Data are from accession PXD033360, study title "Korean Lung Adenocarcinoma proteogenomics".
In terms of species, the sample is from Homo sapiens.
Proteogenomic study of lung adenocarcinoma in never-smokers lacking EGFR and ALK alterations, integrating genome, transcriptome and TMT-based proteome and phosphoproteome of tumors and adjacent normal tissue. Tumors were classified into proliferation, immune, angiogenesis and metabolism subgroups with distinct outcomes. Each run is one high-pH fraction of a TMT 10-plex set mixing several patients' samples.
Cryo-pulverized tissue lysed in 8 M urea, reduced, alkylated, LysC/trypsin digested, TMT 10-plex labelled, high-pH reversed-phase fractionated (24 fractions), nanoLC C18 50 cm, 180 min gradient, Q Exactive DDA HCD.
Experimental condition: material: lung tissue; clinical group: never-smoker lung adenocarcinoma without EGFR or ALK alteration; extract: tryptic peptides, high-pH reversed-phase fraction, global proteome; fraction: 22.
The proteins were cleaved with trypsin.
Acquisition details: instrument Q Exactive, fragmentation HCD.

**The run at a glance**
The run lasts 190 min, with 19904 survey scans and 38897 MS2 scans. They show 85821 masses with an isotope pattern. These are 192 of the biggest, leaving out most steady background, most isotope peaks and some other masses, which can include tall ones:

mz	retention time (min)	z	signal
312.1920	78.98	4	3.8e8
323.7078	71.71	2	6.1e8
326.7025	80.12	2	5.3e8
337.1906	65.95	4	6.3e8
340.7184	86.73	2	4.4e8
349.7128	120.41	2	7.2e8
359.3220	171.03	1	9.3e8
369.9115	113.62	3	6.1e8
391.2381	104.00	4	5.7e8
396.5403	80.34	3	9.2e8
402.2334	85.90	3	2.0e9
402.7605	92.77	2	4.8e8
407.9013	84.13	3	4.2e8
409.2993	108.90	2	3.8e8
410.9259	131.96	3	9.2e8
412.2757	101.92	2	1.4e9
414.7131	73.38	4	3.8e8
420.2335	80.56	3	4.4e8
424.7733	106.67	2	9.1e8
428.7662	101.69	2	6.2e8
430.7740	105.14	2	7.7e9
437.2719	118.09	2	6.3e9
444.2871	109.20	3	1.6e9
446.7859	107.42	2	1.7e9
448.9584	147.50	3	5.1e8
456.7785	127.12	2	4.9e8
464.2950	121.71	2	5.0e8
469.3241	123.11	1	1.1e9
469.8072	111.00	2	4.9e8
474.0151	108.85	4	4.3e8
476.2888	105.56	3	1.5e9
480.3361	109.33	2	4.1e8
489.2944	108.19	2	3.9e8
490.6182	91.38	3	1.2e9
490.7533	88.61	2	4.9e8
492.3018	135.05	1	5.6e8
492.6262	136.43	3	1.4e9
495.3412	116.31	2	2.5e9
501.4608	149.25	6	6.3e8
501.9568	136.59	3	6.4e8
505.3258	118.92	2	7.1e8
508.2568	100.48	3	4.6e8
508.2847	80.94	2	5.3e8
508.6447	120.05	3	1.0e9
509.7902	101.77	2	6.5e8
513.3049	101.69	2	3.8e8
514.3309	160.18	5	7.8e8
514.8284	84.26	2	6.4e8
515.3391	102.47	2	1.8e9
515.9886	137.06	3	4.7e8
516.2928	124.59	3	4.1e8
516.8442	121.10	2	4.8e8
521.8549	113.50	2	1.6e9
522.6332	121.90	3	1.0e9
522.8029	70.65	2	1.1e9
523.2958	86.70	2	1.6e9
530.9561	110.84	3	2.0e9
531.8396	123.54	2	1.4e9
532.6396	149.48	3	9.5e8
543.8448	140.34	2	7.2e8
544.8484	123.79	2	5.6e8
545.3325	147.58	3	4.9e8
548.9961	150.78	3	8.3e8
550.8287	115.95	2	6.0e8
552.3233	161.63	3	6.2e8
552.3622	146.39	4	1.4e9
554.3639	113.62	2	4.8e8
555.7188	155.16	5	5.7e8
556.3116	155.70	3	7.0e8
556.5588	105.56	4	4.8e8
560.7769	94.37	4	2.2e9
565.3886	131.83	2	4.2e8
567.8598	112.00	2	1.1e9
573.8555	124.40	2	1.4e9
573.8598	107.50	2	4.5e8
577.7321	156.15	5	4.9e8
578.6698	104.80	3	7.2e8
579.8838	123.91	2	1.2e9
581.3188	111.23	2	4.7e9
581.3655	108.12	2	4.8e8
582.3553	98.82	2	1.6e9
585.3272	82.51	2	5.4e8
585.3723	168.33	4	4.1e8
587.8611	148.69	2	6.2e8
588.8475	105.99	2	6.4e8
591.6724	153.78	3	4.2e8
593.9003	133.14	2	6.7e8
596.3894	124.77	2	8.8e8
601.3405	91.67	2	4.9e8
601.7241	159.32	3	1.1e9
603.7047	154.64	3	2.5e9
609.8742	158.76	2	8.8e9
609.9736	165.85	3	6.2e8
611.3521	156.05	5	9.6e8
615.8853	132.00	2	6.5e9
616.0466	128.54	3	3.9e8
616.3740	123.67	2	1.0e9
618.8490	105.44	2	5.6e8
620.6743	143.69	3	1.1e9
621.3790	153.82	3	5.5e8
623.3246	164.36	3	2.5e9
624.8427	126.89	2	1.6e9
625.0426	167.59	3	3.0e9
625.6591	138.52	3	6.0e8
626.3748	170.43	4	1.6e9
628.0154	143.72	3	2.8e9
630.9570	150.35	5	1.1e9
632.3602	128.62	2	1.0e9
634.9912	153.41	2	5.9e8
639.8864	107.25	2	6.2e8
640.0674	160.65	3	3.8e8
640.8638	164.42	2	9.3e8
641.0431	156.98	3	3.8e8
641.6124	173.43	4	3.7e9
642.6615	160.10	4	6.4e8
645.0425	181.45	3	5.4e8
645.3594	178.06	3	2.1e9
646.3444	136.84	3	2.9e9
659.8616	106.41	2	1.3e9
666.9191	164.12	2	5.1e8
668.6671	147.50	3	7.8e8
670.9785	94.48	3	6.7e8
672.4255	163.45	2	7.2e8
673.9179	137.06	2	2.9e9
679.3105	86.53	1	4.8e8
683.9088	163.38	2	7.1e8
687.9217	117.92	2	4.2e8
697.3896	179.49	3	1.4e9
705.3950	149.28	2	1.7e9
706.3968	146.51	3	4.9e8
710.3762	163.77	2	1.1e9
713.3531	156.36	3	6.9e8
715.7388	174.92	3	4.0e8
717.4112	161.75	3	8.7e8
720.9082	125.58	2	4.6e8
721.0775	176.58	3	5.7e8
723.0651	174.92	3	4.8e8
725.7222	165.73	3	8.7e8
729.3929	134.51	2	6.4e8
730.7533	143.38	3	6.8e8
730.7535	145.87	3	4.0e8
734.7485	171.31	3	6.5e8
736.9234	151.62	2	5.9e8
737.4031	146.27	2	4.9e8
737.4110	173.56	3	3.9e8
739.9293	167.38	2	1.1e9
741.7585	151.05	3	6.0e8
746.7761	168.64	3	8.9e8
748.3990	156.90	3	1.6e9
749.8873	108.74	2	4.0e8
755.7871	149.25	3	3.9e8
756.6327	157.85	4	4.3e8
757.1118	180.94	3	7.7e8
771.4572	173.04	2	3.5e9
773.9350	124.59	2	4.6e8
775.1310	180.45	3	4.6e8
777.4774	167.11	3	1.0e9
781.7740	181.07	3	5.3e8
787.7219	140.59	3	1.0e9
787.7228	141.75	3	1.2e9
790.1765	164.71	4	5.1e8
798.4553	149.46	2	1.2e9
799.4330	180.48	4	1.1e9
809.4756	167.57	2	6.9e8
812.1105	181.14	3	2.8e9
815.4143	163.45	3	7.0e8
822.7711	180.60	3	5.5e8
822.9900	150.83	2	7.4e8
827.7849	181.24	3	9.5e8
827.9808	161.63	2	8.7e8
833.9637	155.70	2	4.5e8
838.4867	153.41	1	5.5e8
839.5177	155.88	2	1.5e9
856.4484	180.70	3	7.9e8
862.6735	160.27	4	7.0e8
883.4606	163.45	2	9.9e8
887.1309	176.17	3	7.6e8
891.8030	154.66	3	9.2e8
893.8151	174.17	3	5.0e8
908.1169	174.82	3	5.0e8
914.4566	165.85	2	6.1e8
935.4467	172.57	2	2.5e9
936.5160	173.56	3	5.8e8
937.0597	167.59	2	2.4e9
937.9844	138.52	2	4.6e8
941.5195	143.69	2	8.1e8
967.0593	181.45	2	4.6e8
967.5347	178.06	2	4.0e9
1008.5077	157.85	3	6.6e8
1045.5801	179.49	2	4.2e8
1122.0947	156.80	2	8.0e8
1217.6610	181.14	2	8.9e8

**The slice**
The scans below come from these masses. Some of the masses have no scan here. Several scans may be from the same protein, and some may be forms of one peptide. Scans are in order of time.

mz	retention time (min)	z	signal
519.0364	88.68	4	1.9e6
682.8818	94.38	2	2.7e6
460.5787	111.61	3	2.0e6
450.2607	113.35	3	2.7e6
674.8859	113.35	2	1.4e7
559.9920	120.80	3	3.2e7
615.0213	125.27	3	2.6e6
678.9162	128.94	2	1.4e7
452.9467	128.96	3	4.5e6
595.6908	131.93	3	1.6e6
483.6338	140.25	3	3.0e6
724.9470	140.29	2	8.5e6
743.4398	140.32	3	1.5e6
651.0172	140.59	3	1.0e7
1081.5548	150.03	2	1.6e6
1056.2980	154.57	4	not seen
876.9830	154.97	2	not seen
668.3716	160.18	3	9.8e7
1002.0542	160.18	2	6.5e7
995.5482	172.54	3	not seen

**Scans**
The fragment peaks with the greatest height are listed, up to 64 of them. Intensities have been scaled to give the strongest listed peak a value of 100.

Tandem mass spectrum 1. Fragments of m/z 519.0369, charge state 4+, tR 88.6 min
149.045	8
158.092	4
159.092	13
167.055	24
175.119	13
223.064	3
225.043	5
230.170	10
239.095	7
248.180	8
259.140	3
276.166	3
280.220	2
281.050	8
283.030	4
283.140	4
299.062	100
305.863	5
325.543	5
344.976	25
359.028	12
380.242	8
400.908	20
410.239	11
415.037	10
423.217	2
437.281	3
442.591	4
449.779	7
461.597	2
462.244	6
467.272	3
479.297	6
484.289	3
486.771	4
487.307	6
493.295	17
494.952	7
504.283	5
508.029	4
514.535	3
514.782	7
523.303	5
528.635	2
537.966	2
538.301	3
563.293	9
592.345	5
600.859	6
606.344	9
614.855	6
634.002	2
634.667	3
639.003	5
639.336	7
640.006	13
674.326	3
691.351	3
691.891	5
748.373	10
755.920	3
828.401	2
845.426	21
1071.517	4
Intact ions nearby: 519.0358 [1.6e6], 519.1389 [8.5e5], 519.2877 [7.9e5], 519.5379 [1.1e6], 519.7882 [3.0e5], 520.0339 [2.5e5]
Peak labels:
  175.119 y1
  276.166 y2
  462.244 y3
  563.293 y4
  691.351 y5
  748.373 y6
  845.426 y7
  423.217 y7²⁺
  1071.517 y9
  380.242 b3²⁺
  305.863 b4³⁺
  614.855 b7²⁺
  410.239 b7³⁺
  442.591 b8³⁺
  691.891 b9²⁺
  461.597 b9³⁺
  755.920 b10²⁺
  504.283 b10³⁺
  537.966 b11³⁺
  158.092 y1-NH3
  259.140 y2-NH3
  674.326 y5-NH3
  828.401 y7-NH3
  449.779 b4-NH3²⁺
  493.295 b5-NH3²⁺
  606.344 b7-NH3²⁺
  514.535 prec-H2O⁴⁺
  514.782 prec-NH3⁴⁺
  283.140 internal PGQ
  159.092 imm(W)
  230.170 intact tag
  538.301 b11³⁺ M+1
Likeliest peptide: (+229.16)-K(+229.16)GDRSPEPGQTWTR [high]
From: Neuroblast differentiation-associated protein AHNAK (AHNAK, Q09666)

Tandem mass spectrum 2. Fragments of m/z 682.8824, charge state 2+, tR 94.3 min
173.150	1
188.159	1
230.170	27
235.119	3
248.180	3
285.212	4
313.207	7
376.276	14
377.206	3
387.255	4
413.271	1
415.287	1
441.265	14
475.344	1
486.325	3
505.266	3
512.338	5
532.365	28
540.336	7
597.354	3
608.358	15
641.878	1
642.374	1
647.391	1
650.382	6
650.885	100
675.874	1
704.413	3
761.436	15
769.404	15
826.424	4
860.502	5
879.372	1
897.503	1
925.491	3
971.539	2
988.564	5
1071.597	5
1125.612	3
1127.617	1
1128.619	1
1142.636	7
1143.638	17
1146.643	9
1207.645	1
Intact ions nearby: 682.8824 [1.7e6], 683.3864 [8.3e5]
Peak labels:
  376.276 y1
  475.344 y2
  532.365 y3
  647.391 y4
  704.413 y5
  761.436 y6
  860.502 y7
  988.564 y8
  377.206 b1
  505.266 b2
  971.539 y8-NH3
  441.265 b2-CH4SO
  540.336 b3-CH4SO
  597.354 b4-CH4SO
  769.404 b6-CH4SO
  826.424 b7-CH4SO
  925.491 b8-CH4SO
  650.885 prec-CH4SO²⁺
  230.170 intact tag
Likeliest peptide: (+229.16)-M(+15.99)QVGGDGVK(+229.16) [high]
From: Neuroblast differentiation-associated protein AHNAK (AHNAK, Q09666)

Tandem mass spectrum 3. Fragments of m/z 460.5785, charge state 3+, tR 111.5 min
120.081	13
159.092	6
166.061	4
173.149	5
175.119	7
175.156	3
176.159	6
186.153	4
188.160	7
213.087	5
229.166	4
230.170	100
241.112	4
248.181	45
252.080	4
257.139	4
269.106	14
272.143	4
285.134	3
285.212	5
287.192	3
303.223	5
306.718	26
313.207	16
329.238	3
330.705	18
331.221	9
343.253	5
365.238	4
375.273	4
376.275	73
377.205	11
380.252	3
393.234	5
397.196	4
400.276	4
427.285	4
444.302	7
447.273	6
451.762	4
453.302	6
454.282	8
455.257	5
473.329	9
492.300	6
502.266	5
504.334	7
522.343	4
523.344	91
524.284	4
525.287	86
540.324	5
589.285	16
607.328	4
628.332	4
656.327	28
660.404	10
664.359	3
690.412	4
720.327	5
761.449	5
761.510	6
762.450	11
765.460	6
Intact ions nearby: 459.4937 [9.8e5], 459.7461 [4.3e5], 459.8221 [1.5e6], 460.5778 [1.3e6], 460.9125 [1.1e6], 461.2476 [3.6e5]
Peak labels:
  376.275 y1
  523.344 y2
  660.404 y3
  330.705 y3²⁺
  502.266 y6²⁺
  377.205 b1
  589.285 b3
  720.327 b4
  525.287 b3-CH4SO
  656.327 b4-CH4SO
  120.081 imm(F)
  230.170 intact tag
Likeliest peptide: (+229.16)-M(+15.99)PDMHFK(+229.16) [high]
From: Neuroblast differentiation-associated protein AHNAK (AHNAK, Q09666)

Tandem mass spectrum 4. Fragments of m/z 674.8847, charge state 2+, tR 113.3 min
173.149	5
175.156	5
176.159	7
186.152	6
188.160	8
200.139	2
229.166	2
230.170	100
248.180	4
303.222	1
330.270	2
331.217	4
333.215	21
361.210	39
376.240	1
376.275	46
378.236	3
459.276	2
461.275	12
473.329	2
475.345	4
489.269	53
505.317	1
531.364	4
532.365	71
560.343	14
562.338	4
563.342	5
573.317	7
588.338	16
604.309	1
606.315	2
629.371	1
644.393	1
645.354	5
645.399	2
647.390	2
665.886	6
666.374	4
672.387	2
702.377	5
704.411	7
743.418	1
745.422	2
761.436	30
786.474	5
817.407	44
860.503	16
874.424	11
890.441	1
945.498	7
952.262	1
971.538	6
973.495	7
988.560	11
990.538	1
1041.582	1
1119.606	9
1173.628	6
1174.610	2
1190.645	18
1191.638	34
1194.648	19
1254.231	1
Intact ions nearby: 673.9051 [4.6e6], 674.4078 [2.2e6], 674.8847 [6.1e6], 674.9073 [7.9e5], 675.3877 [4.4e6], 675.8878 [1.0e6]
Relative to scan 2, the neutral mass is about 16.00 Da lighter. Shared peaks include scan 2's y1, y2, y3, y4, y5, y6, y7 and y8. Moved by the same mass: scan 2's b1 to 361.210, b2 to 489.269.
Peak labels:
  376.275 y1
  475.345 y2
  532.365 y3
  647.390 y4
  704.411 y5
  761.436 y6
  860.503 y7
  988.560 y8
  361.210 b1
  489.269 b2
  588.338 b3
  645.354 b4
  702.377 b5
  817.407 b6
  874.424 b7
  973.495 b8
  743.418 y6-H2O
  971.538 y8-NH3
  333.215 a1
  461.275 a2
  560.343 a3
  945.498 a8
  665.886 prec-H2O²⁺
  666.374 prec-NH3²⁺
  230.170 intact tag
Likeliest peptide: (+229.16)-MQVGGDGVK(+229.16) [high]
From: Neuroblast differentiation-associated protein AHNAK (AHNAK, Q09666)

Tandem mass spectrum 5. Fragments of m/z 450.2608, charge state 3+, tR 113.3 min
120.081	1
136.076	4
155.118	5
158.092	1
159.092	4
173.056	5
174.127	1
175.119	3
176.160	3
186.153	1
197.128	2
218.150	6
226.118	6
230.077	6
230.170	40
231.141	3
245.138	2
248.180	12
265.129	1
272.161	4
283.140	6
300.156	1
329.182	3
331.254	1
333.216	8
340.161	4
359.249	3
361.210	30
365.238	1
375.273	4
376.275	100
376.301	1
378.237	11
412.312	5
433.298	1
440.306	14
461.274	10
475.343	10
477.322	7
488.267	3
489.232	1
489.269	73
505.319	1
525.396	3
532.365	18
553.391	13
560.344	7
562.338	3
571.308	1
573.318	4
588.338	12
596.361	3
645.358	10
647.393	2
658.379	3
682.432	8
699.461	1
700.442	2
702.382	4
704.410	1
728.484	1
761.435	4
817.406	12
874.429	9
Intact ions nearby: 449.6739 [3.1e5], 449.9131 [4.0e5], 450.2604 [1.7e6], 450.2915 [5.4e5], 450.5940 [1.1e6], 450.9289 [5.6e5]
The same neutral mass as scan 4, in a different charge state and at about the same time. Shared peaks include that scan's b6, b7, y1, y2, y3, y4, y5 and y6.
Peak labels:
  376.275 y1
  475.343 y2
  532.365 y3
  647.393 y4
  704.410 y5
  761.435 y6
  361.210 b1
  489.269 b2
  588.338 b3
  645.358 b4
  702.382 b5
  817.406 b6
  874.429 b7
  359.249 y1-NH3
  571.308 b3-NH3
  333.216 a1
  461.274 a2
  560.344 a3
  173.056 internal GD
  230.077 internal GGD
  230.170 intact tag
Likeliest peptide: (+229.16)-MQVGGDGVK(+229.16) [high]
From: Neuroblast differentiation-associated protein AHNAK (AHNAK, Q09666)

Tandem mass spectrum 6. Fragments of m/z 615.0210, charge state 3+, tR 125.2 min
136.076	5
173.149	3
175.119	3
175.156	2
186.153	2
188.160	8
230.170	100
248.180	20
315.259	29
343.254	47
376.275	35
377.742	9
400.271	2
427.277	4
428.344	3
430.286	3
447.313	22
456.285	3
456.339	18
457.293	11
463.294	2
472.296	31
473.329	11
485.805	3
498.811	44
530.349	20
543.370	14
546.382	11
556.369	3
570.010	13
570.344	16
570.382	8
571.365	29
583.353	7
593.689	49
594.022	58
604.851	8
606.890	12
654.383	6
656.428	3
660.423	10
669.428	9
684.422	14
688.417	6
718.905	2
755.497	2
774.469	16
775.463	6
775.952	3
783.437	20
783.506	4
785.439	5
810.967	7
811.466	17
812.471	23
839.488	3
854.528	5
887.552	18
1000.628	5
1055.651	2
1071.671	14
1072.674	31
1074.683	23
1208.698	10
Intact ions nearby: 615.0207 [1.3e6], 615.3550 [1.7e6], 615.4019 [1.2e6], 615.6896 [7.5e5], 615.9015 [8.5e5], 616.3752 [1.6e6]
Peak labels:
  376.275 y1
  473.329 y2
  530.349 y3
  400.271 y5²⁺
  457.293 y6²⁺
  343.254 b1
  472.296 b2
  571.365 b3
  783.437 b5
  669.428 y4-NH3
  1208.698 y9-CH4SO
  315.259 a1
  543.370 a3
  593.689 prec-CH4SO³⁺
  230.170 intact tag
  594.022 prec-CH4SO³⁺ M+1
Likeliest peptide: (+229.16)-LEVPDM(+15.99)NIRGPK(+229.16) [high]
From: Neuroblast differentiation-associated protein AHNAK (AHNAK, Q09666)

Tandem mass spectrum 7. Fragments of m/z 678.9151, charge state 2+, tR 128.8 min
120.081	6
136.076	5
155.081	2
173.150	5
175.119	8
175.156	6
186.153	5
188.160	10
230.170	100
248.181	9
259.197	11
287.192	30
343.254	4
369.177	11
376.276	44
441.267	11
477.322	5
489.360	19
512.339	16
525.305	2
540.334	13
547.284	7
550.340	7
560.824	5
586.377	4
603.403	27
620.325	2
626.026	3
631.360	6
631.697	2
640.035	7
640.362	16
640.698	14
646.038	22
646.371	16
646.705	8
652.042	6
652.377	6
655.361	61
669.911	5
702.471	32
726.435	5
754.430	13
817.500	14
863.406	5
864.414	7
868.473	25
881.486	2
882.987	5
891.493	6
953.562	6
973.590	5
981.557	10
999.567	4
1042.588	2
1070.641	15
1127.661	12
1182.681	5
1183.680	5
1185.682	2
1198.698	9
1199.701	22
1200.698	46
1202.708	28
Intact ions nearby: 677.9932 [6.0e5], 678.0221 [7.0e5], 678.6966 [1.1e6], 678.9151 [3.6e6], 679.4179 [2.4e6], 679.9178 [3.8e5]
Peak labels:
  376.276 y1
  489.360 y2
  603.403 y3
  702.471 y4
  817.500 y5
  973.590 y7
  1070.641 y8
  287.192 b1
  441.267 b3
  540.334 b4
  655.361 b5
  754.430 b6
  868.473 b7
  981.557 b8
  586.377 y3-NH3
  259.197 a1
  512.339 a4
  726.435 a6
  953.562 a8
  669.911 prec-H2O²⁺
  155.081 internal PG
  369.177 internal PGVD
  230.170 intact tag
Likeliest peptide: (+229.16)-GPGVDVNLK(+229.16) [high]
From: Neuroblast differentiation-associated protein AHNAK (AHNAK, Q09666)

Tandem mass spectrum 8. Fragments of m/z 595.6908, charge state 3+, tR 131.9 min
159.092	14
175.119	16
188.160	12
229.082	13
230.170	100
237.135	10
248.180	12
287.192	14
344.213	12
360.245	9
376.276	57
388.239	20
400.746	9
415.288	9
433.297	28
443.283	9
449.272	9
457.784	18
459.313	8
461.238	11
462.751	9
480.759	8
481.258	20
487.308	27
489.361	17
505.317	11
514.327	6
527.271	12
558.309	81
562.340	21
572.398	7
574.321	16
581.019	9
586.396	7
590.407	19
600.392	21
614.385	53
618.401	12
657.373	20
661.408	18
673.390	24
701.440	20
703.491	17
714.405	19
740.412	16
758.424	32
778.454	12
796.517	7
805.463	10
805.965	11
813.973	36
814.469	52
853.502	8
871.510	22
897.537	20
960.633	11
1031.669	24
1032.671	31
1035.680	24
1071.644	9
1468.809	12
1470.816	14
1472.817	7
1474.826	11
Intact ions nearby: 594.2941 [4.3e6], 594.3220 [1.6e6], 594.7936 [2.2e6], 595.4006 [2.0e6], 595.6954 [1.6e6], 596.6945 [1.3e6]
Peak labels:
  376.276 y1
  433.297 y2
  562.340 y3
  661.408 y4
  457.784 y6²⁺
  514.327 y7²⁺
  614.385 y9²⁺
  287.192 b1
  344.213 b2
  443.283 b3
  558.309 b4
  657.373 b5
  758.424 b6
  871.510 b7
  400.746 y5-NH3²⁺
  897.537 y6-NH3
  449.272 y6-NH3²⁺
  505.317 y7-H2O²⁺
  740.412 b6-H2O
  853.502 b7-H2O
  415.288 a3
  230.170 intact tag
Likeliest peptide: (+229.16)-GGVDVTLPRVEGK(+229.16) [high]
From: Neuroblast differentiation-associated protein AHNAK (AHNAK, Q09666)

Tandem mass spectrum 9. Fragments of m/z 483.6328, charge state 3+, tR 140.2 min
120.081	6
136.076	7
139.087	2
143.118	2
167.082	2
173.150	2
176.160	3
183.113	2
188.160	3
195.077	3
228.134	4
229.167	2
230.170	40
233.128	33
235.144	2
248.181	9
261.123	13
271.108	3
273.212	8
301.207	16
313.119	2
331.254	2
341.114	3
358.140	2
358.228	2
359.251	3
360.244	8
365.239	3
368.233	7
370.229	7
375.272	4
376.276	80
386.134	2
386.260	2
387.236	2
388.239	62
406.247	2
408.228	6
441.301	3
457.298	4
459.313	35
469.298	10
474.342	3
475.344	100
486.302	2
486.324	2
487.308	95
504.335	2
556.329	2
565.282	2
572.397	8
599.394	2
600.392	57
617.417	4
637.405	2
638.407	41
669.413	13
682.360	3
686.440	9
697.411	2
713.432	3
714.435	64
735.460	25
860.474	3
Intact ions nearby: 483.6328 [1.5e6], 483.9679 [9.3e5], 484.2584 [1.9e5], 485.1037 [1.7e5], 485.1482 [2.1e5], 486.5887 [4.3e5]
Peak labels:
  376.276 y1
  475.344 y2
  638.407 y3
  735.460 y4
  368.233 y4²⁺
  301.207 b1
  388.239 b2
  487.308 b3
  600.392 b4
  714.435 b5
  359.251 y1-NH3
  370.229 b2-H2O
  469.298 b3-H2O
  697.411 b5-NH3
  273.212 a1
  360.244 a2
  459.313 a3
  572.397 a4
  686.440 a5
  228.134 internal LN
  233.128 internal PY-CO
  261.123 internal PY
  136.076 imm(Y)
  230.170 intact tag
Likeliest peptide: (+229.16)-ASVLNPYVK(+229.16) [high]
From: ATP synthase peripheral stalk subunit OSCP, mitochondrial (ATP5PO, P48047)

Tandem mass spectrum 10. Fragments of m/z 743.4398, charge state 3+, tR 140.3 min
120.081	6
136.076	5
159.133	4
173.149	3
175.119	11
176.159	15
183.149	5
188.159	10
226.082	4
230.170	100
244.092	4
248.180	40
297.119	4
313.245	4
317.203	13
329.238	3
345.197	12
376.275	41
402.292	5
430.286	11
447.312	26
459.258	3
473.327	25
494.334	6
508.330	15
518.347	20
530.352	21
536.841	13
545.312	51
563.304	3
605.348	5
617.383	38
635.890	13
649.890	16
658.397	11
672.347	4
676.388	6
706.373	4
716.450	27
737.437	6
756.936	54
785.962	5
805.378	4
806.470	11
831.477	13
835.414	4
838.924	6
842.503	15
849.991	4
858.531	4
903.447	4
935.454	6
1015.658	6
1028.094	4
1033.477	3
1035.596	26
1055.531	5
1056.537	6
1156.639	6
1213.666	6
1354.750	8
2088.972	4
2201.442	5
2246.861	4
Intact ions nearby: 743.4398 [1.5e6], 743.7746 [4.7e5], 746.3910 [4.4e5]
Peak labels:
  376.275 y1
  473.327 y2
  530.352 y3
  617.383 y4
  716.450 y5
  831.477 y6
  1156.639 y9
  1213.666 y10
  785.962 y11²⁺
  842.503 y12²⁺
  317.203 b1
  430.286 b2
  545.312 b3
  658.397 b4
  1015.658 b5
  508.330 b5²⁺
  536.841 b6²⁺
  649.890 b8²⁺
  756.936 b10²⁺
  806.470 b11²⁺
  849.991 b12²⁺
  402.292 a2
  737.437 prec-H2O³⁺
  230.170 intact tag
Likeliest peptide: (+229.16)-SLDIK(+229.16)GPEVDVSGPK(+229.16) [high]
From: Neuroblast differentiation-associated protein AHNAK (AHNAK, Q09666)

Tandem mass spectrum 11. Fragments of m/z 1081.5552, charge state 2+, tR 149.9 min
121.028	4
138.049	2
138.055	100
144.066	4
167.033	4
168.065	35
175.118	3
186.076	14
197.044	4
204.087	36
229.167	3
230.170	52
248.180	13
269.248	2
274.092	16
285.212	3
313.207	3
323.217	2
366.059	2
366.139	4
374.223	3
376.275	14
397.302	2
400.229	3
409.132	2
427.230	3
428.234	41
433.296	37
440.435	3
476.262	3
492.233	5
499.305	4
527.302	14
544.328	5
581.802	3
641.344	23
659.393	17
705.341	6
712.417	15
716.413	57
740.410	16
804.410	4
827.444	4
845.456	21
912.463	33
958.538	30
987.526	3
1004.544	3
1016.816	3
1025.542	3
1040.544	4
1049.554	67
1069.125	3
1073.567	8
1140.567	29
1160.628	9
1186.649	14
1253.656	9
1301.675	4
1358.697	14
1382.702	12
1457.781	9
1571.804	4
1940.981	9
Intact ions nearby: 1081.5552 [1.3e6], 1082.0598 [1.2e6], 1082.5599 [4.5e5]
Peak labels:
  376.275 y1
  433.296 y2
  659.393 y4
  716.413 y5
  845.456 y6
  958.538 y7
  1073.567 y8
  1186.649 y9
  1301.675 y10
  1358.697 y11
  1571.804 y13
  492.233 b2
  705.341 b4
  804.410 b5
  544.328 y3-H2O
  827.444 y6-H2O
  428.234 b2-CH4SO
  527.302 b3-CH4SO
  641.344 b4-CH4SO
  740.410 b5-CH4SO
  912.463 b7-CH4SO
  1025.542 b8-CH4SO
  1140.567 b9-CH4SO
  1253.656 b10-CH4SO
  1382.702 b11-CH4SO
  1049.554 prec-CH4SO²⁺
  230.170 intact tag
Likeliest peptide: (+229.16)-M(+15.99)DVNVGDIDIEGPEGK(+229.16) [high]
From: Neuroblast differentiation-associated protein AHNAK (AHNAK, Q09666)

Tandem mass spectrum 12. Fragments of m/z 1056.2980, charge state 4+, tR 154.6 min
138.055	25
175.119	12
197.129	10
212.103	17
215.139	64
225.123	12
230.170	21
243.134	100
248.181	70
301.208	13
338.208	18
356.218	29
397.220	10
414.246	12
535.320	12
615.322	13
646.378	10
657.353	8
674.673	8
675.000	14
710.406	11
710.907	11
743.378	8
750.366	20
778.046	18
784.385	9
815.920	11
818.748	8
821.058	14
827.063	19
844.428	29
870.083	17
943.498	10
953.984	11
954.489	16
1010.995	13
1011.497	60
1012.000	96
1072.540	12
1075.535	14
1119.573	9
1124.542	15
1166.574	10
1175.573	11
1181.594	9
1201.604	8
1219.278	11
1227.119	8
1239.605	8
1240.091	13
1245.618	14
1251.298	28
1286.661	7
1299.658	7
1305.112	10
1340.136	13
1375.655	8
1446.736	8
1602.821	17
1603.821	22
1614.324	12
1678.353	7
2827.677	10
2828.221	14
Peak labels:
  175.119 y1
  414.246 y4
  615.322 y6
  743.378 y7
  844.428 y8
  943.498 y9
  1072.540 y10
  1299.658 y12
  1446.736 y13
  1602.821 y15
  1201.604 y22²⁺
  1286.661 y24²⁺
  397.220 y4-NH3
  230.170 intact tag
  1603.821 y15 M+1
Likeliest peptide: (+229.16)-ELLLPNWQGSGSHGLTIAQRDDGVFVQEVTQNSPAAR via the M+2 peak [medium]; or (+229.16)-ELLLPN(+0.98)WQGSGSHGLTIAQRDDGVFVQEVTQNSPAAR via the M+1 peak [very low]
From: Neuroblast differentiation-associated protein AHNAK (AHNAK, Q09666)

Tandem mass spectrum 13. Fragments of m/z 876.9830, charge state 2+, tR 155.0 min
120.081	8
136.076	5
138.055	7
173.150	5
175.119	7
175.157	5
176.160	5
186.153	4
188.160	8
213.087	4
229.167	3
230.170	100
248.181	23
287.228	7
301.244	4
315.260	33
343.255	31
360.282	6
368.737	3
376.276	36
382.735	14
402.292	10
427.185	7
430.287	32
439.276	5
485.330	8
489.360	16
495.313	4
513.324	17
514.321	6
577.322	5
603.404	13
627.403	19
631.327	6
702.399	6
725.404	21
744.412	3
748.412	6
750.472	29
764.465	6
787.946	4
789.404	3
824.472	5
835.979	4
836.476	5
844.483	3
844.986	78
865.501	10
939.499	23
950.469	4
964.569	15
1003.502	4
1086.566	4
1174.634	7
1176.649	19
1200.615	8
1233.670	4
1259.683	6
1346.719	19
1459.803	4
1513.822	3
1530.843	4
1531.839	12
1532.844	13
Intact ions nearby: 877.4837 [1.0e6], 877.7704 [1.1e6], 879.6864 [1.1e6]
Peak labels:
  376.276 y1
  489.360 y2
  603.404 y3
  750.472 y4
  865.501 y5
  964.569 y6
  1176.649 y8
  343.255 b1
  430.287 b2
  577.322 b3
  789.404 b5
  1003.502 b7
  1259.683 y9-CH4SO
  1346.719 y10-CH4SO
  513.324 b3-CH4SO
  725.404 b5-CH4SO
  824.472 b6-CH4SO
  939.499 b7-CH4SO
  1086.566 b8-CH4SO
  1200.615 b9-CH4SO
  315.260 a1
  402.292 a2
  844.986 prec-CH4SO²⁺
  427.185 internal PDVD
  120.081 imm(F)
  230.170 intact tag
Likeliest peptide: (+229.16)-ISM(+15.99)PDVDFNLK(+229.16) [high]
From: Neuroblast differentiation-associated protein AHNAK (AHNAK, Q09666)

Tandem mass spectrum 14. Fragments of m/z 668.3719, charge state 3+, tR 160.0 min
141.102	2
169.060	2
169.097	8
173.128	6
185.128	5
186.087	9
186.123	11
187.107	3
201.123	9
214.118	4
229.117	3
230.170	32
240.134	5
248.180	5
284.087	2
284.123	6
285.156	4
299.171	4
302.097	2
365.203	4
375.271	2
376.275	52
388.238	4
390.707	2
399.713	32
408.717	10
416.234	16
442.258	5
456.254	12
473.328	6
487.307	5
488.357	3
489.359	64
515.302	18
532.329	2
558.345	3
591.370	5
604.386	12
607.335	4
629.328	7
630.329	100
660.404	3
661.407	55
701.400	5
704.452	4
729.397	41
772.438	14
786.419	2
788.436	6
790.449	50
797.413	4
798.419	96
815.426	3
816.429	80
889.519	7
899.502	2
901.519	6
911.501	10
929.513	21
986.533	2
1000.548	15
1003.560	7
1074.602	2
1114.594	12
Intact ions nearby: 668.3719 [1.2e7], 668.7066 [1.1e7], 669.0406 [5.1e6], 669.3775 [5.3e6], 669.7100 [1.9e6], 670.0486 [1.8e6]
Peak labels:
  376.275 y1
  489.359 y2
  604.386 y3
  661.407 y4
  790.449 y5
  889.519 y6
  1003.560 y7
  1074.602 y8
  416.234 b2
  515.302 b3
  630.329 b4
  729.397 b5
  816.429 b6
  929.513 b7
  1000.548 b8
  1114.594 b9
  772.438 y5-H2O
  986.533 y7-NH3
  798.419 b6-H2O
  911.501 b7-H2O
  388.238 a2
  487.307 a3
  701.400 a5
  788.436 a6
  901.519 a7
  169.097 internal VS-H2O
  173.128 internal SL-CO
  185.128 internal LA
  186.087 internal AN
  186.123 internal NV-CO
  187.107 internal VS
  201.123 internal SL
  214.118 internal NV
  229.117 internal EV
  284.087 internal EGD-H2O
  285.156 internal ANV
  299.171 internal LAN
  302.097 internal EGD
  230.170 intact tag
Likeliest peptide: (+229.16)-GEVDVSLANVEGDLK(+229.16) [high]
From: Neuroblast differentiation-associated protein AHNAK (AHNAK, Q09666)

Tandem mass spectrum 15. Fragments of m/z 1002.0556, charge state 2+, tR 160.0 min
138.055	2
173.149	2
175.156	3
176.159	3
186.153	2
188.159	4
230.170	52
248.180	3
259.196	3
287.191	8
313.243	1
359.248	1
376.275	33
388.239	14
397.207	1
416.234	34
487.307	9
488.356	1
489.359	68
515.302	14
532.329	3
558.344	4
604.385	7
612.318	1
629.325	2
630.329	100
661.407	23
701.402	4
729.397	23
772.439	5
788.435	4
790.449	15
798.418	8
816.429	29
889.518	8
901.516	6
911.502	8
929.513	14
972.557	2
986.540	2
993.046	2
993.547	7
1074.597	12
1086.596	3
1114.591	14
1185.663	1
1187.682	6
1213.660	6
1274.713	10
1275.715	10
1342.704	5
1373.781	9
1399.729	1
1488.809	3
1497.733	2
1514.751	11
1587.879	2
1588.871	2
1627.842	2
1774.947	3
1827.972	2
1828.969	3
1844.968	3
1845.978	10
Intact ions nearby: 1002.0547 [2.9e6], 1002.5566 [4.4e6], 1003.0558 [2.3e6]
Same neutral mass as scan 14, in a different charge state and at about the same time. Recurring here: that scan's b9, y1, y2, y3, y4, y5, y6 and y8.
Peak labels:
  376.275 y1
  489.359 y2
  604.385 y3
  661.407 y4
  790.449 y5
  889.518 y6
  1074.597 y8
  1187.682 y9
  1274.713 y10
  1373.781 y11
  1488.809 y12
  1587.879 y13
  287.191 b1
  416.234 b2
  515.302 b3
  630.329 b4
  729.397 b5
  816.429 b6
  929.513 b7
  1114.591 b9
  1213.660 b10
  1342.704 b11
  1399.729 b12
  1514.751 b13
  1627.842 b14
  359.248 y1-NH3
  772.439 y5-H2O
  986.540 y7-NH3
  612.318 b4-H2O
  798.418 b6-H2O
  911.502 b7-H2O
  1497.733 b13-NH3
  259.196 a1
  388.239 a2
  487.307 a3
  701.402 a5
  788.435 a6
  901.516 a7
  1086.596 a9
  1185.663 a10
  993.046 prec-H2O²⁺
  993.547 prec-NH3²⁺
  230.170 intact tag
  1275.715 y10 M+1
  1588.871 y13 M+1
Likeliest peptide: (+229.16)-GEVDVSLANVEGDLK(+229.16) [high]
From: Neuroblast differentiation-associated protein AHNAK (AHNAK, Q09666)

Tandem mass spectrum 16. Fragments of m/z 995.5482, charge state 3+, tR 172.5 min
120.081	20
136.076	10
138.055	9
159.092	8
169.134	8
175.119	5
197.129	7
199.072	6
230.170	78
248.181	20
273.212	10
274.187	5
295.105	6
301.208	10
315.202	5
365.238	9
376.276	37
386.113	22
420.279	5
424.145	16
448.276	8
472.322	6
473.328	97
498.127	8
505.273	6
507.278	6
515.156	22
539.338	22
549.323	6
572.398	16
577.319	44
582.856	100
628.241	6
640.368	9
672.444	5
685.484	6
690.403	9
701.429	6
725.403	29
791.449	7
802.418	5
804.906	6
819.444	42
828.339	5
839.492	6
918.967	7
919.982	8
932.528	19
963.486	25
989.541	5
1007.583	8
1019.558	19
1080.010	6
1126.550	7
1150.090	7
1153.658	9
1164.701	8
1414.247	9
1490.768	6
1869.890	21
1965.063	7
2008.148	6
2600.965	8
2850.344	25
Peak labels:
  376.276 y1
  473.328 y2
  572.398 y3
  685.484 y4
  1164.701 y8
  582.856 y8²⁺
  640.368 y9²⁺
  1965.063 y15
  301.208 b1
  448.276 b2
  577.319 b3
  690.403 b4
  819.444 b5
  932.528 b6
  1019.558 b7
  1490.768 b11
  1150.090 b18²⁺
  273.212 a1
  420.279 a2
  549.323 a3
  791.449 a5
  989.541 prec-NH3³⁺
  169.134 internal VP-CO
  197.129 internal VP
  120.081 imm(F)
  159.092 imm(W)
  230.170 intact tag
Likeliest peptide: (+229.16)-AFELELSWVGELTN(+0.98)GRHEIVPK(+229.16) via the M+1 peak [fairly high]
From: Proteasome subunit alpha type-3 (PSMA3, P25788)

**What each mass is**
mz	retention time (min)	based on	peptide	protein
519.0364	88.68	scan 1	(+229.16)-K(+229.16)GDRSPEPGQTWTR	AHNAK
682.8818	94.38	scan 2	(+229.16)-M(+15.99)QVGGDGVK(+229.16)	AHNAK
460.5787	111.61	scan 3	(+229.16)-M(+15.99)PDMHFK(+229.16)	AHNAK
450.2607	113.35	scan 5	(+229.16)-MQVGGDGVK(+229.16)	AHNAK
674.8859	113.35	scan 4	(+229.16)-MQVGGDGVK(+229.16)	AHNAK
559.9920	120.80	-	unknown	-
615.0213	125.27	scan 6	(+229.16)-LEVPDM(+15.99)NIRGPK(+229.16)	AHNAK
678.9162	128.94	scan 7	(+229.16)-GPGVDVNLK(+229.16)	AHNAK
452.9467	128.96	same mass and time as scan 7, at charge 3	(+229.16)-GPGVDVNLK(+229.16)	AHNAK
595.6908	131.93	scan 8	(+229.16)-GGVDVTLPRVEGK(+229.16)	AHNAK
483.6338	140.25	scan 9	(+229.16)-ASVLNPYVK(+229.16)	ATP5PO
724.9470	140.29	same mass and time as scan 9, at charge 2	(+229.16)-ASVLNPYVK(+229.16)	ATP5PO
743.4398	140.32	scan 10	(+229.16)-SLDIK(+229.16)GPEVDVSGPK(+229.16)	AHNAK
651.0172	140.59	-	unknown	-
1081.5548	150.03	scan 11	(+229.16)-M(+15.99)DVNVGDIDIEGPEGK(+229.16)	AHNAK
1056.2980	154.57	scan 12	(+229.16)-ELLLPNWQGSGSHGLTIAQRDDGVFVQEVTQNSPAAR via the M+2 peak (uncertain)	AHNAK
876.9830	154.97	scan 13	(+229.16)-ISM(+15.99)PDVDFNLK(+229.16)	AHNAK
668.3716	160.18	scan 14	(+229.16)-GEVDVSLANVEGDLK(+229.16)	AHNAK
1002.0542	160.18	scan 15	(+229.16)-GEVDVSLANVEGDLK(+229.16)	AHNAK
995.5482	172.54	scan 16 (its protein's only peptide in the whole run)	(+229.16)-AFELELSWVGELTN(+0.98)GRHEIVPK(+229.16) via the M+1 peak	PSMA3 (rests on one peptide)

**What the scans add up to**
- Scans 1, 2, 3, 4, 5, 6, 7, 8, 10, 11, 12, 13, 14 and 15: 11 peptides of Neuroblast differentiation-associated protein AHNAK (AHNAK, Q09666). These scans cover residues 9-45, 89-102, 585-597, 1620-1635, 1912-1918, 2312-2322, 2482-2493, 3235-3249, 3326-3340, 5338-5346 and 5435-5443 of its 5890 residues.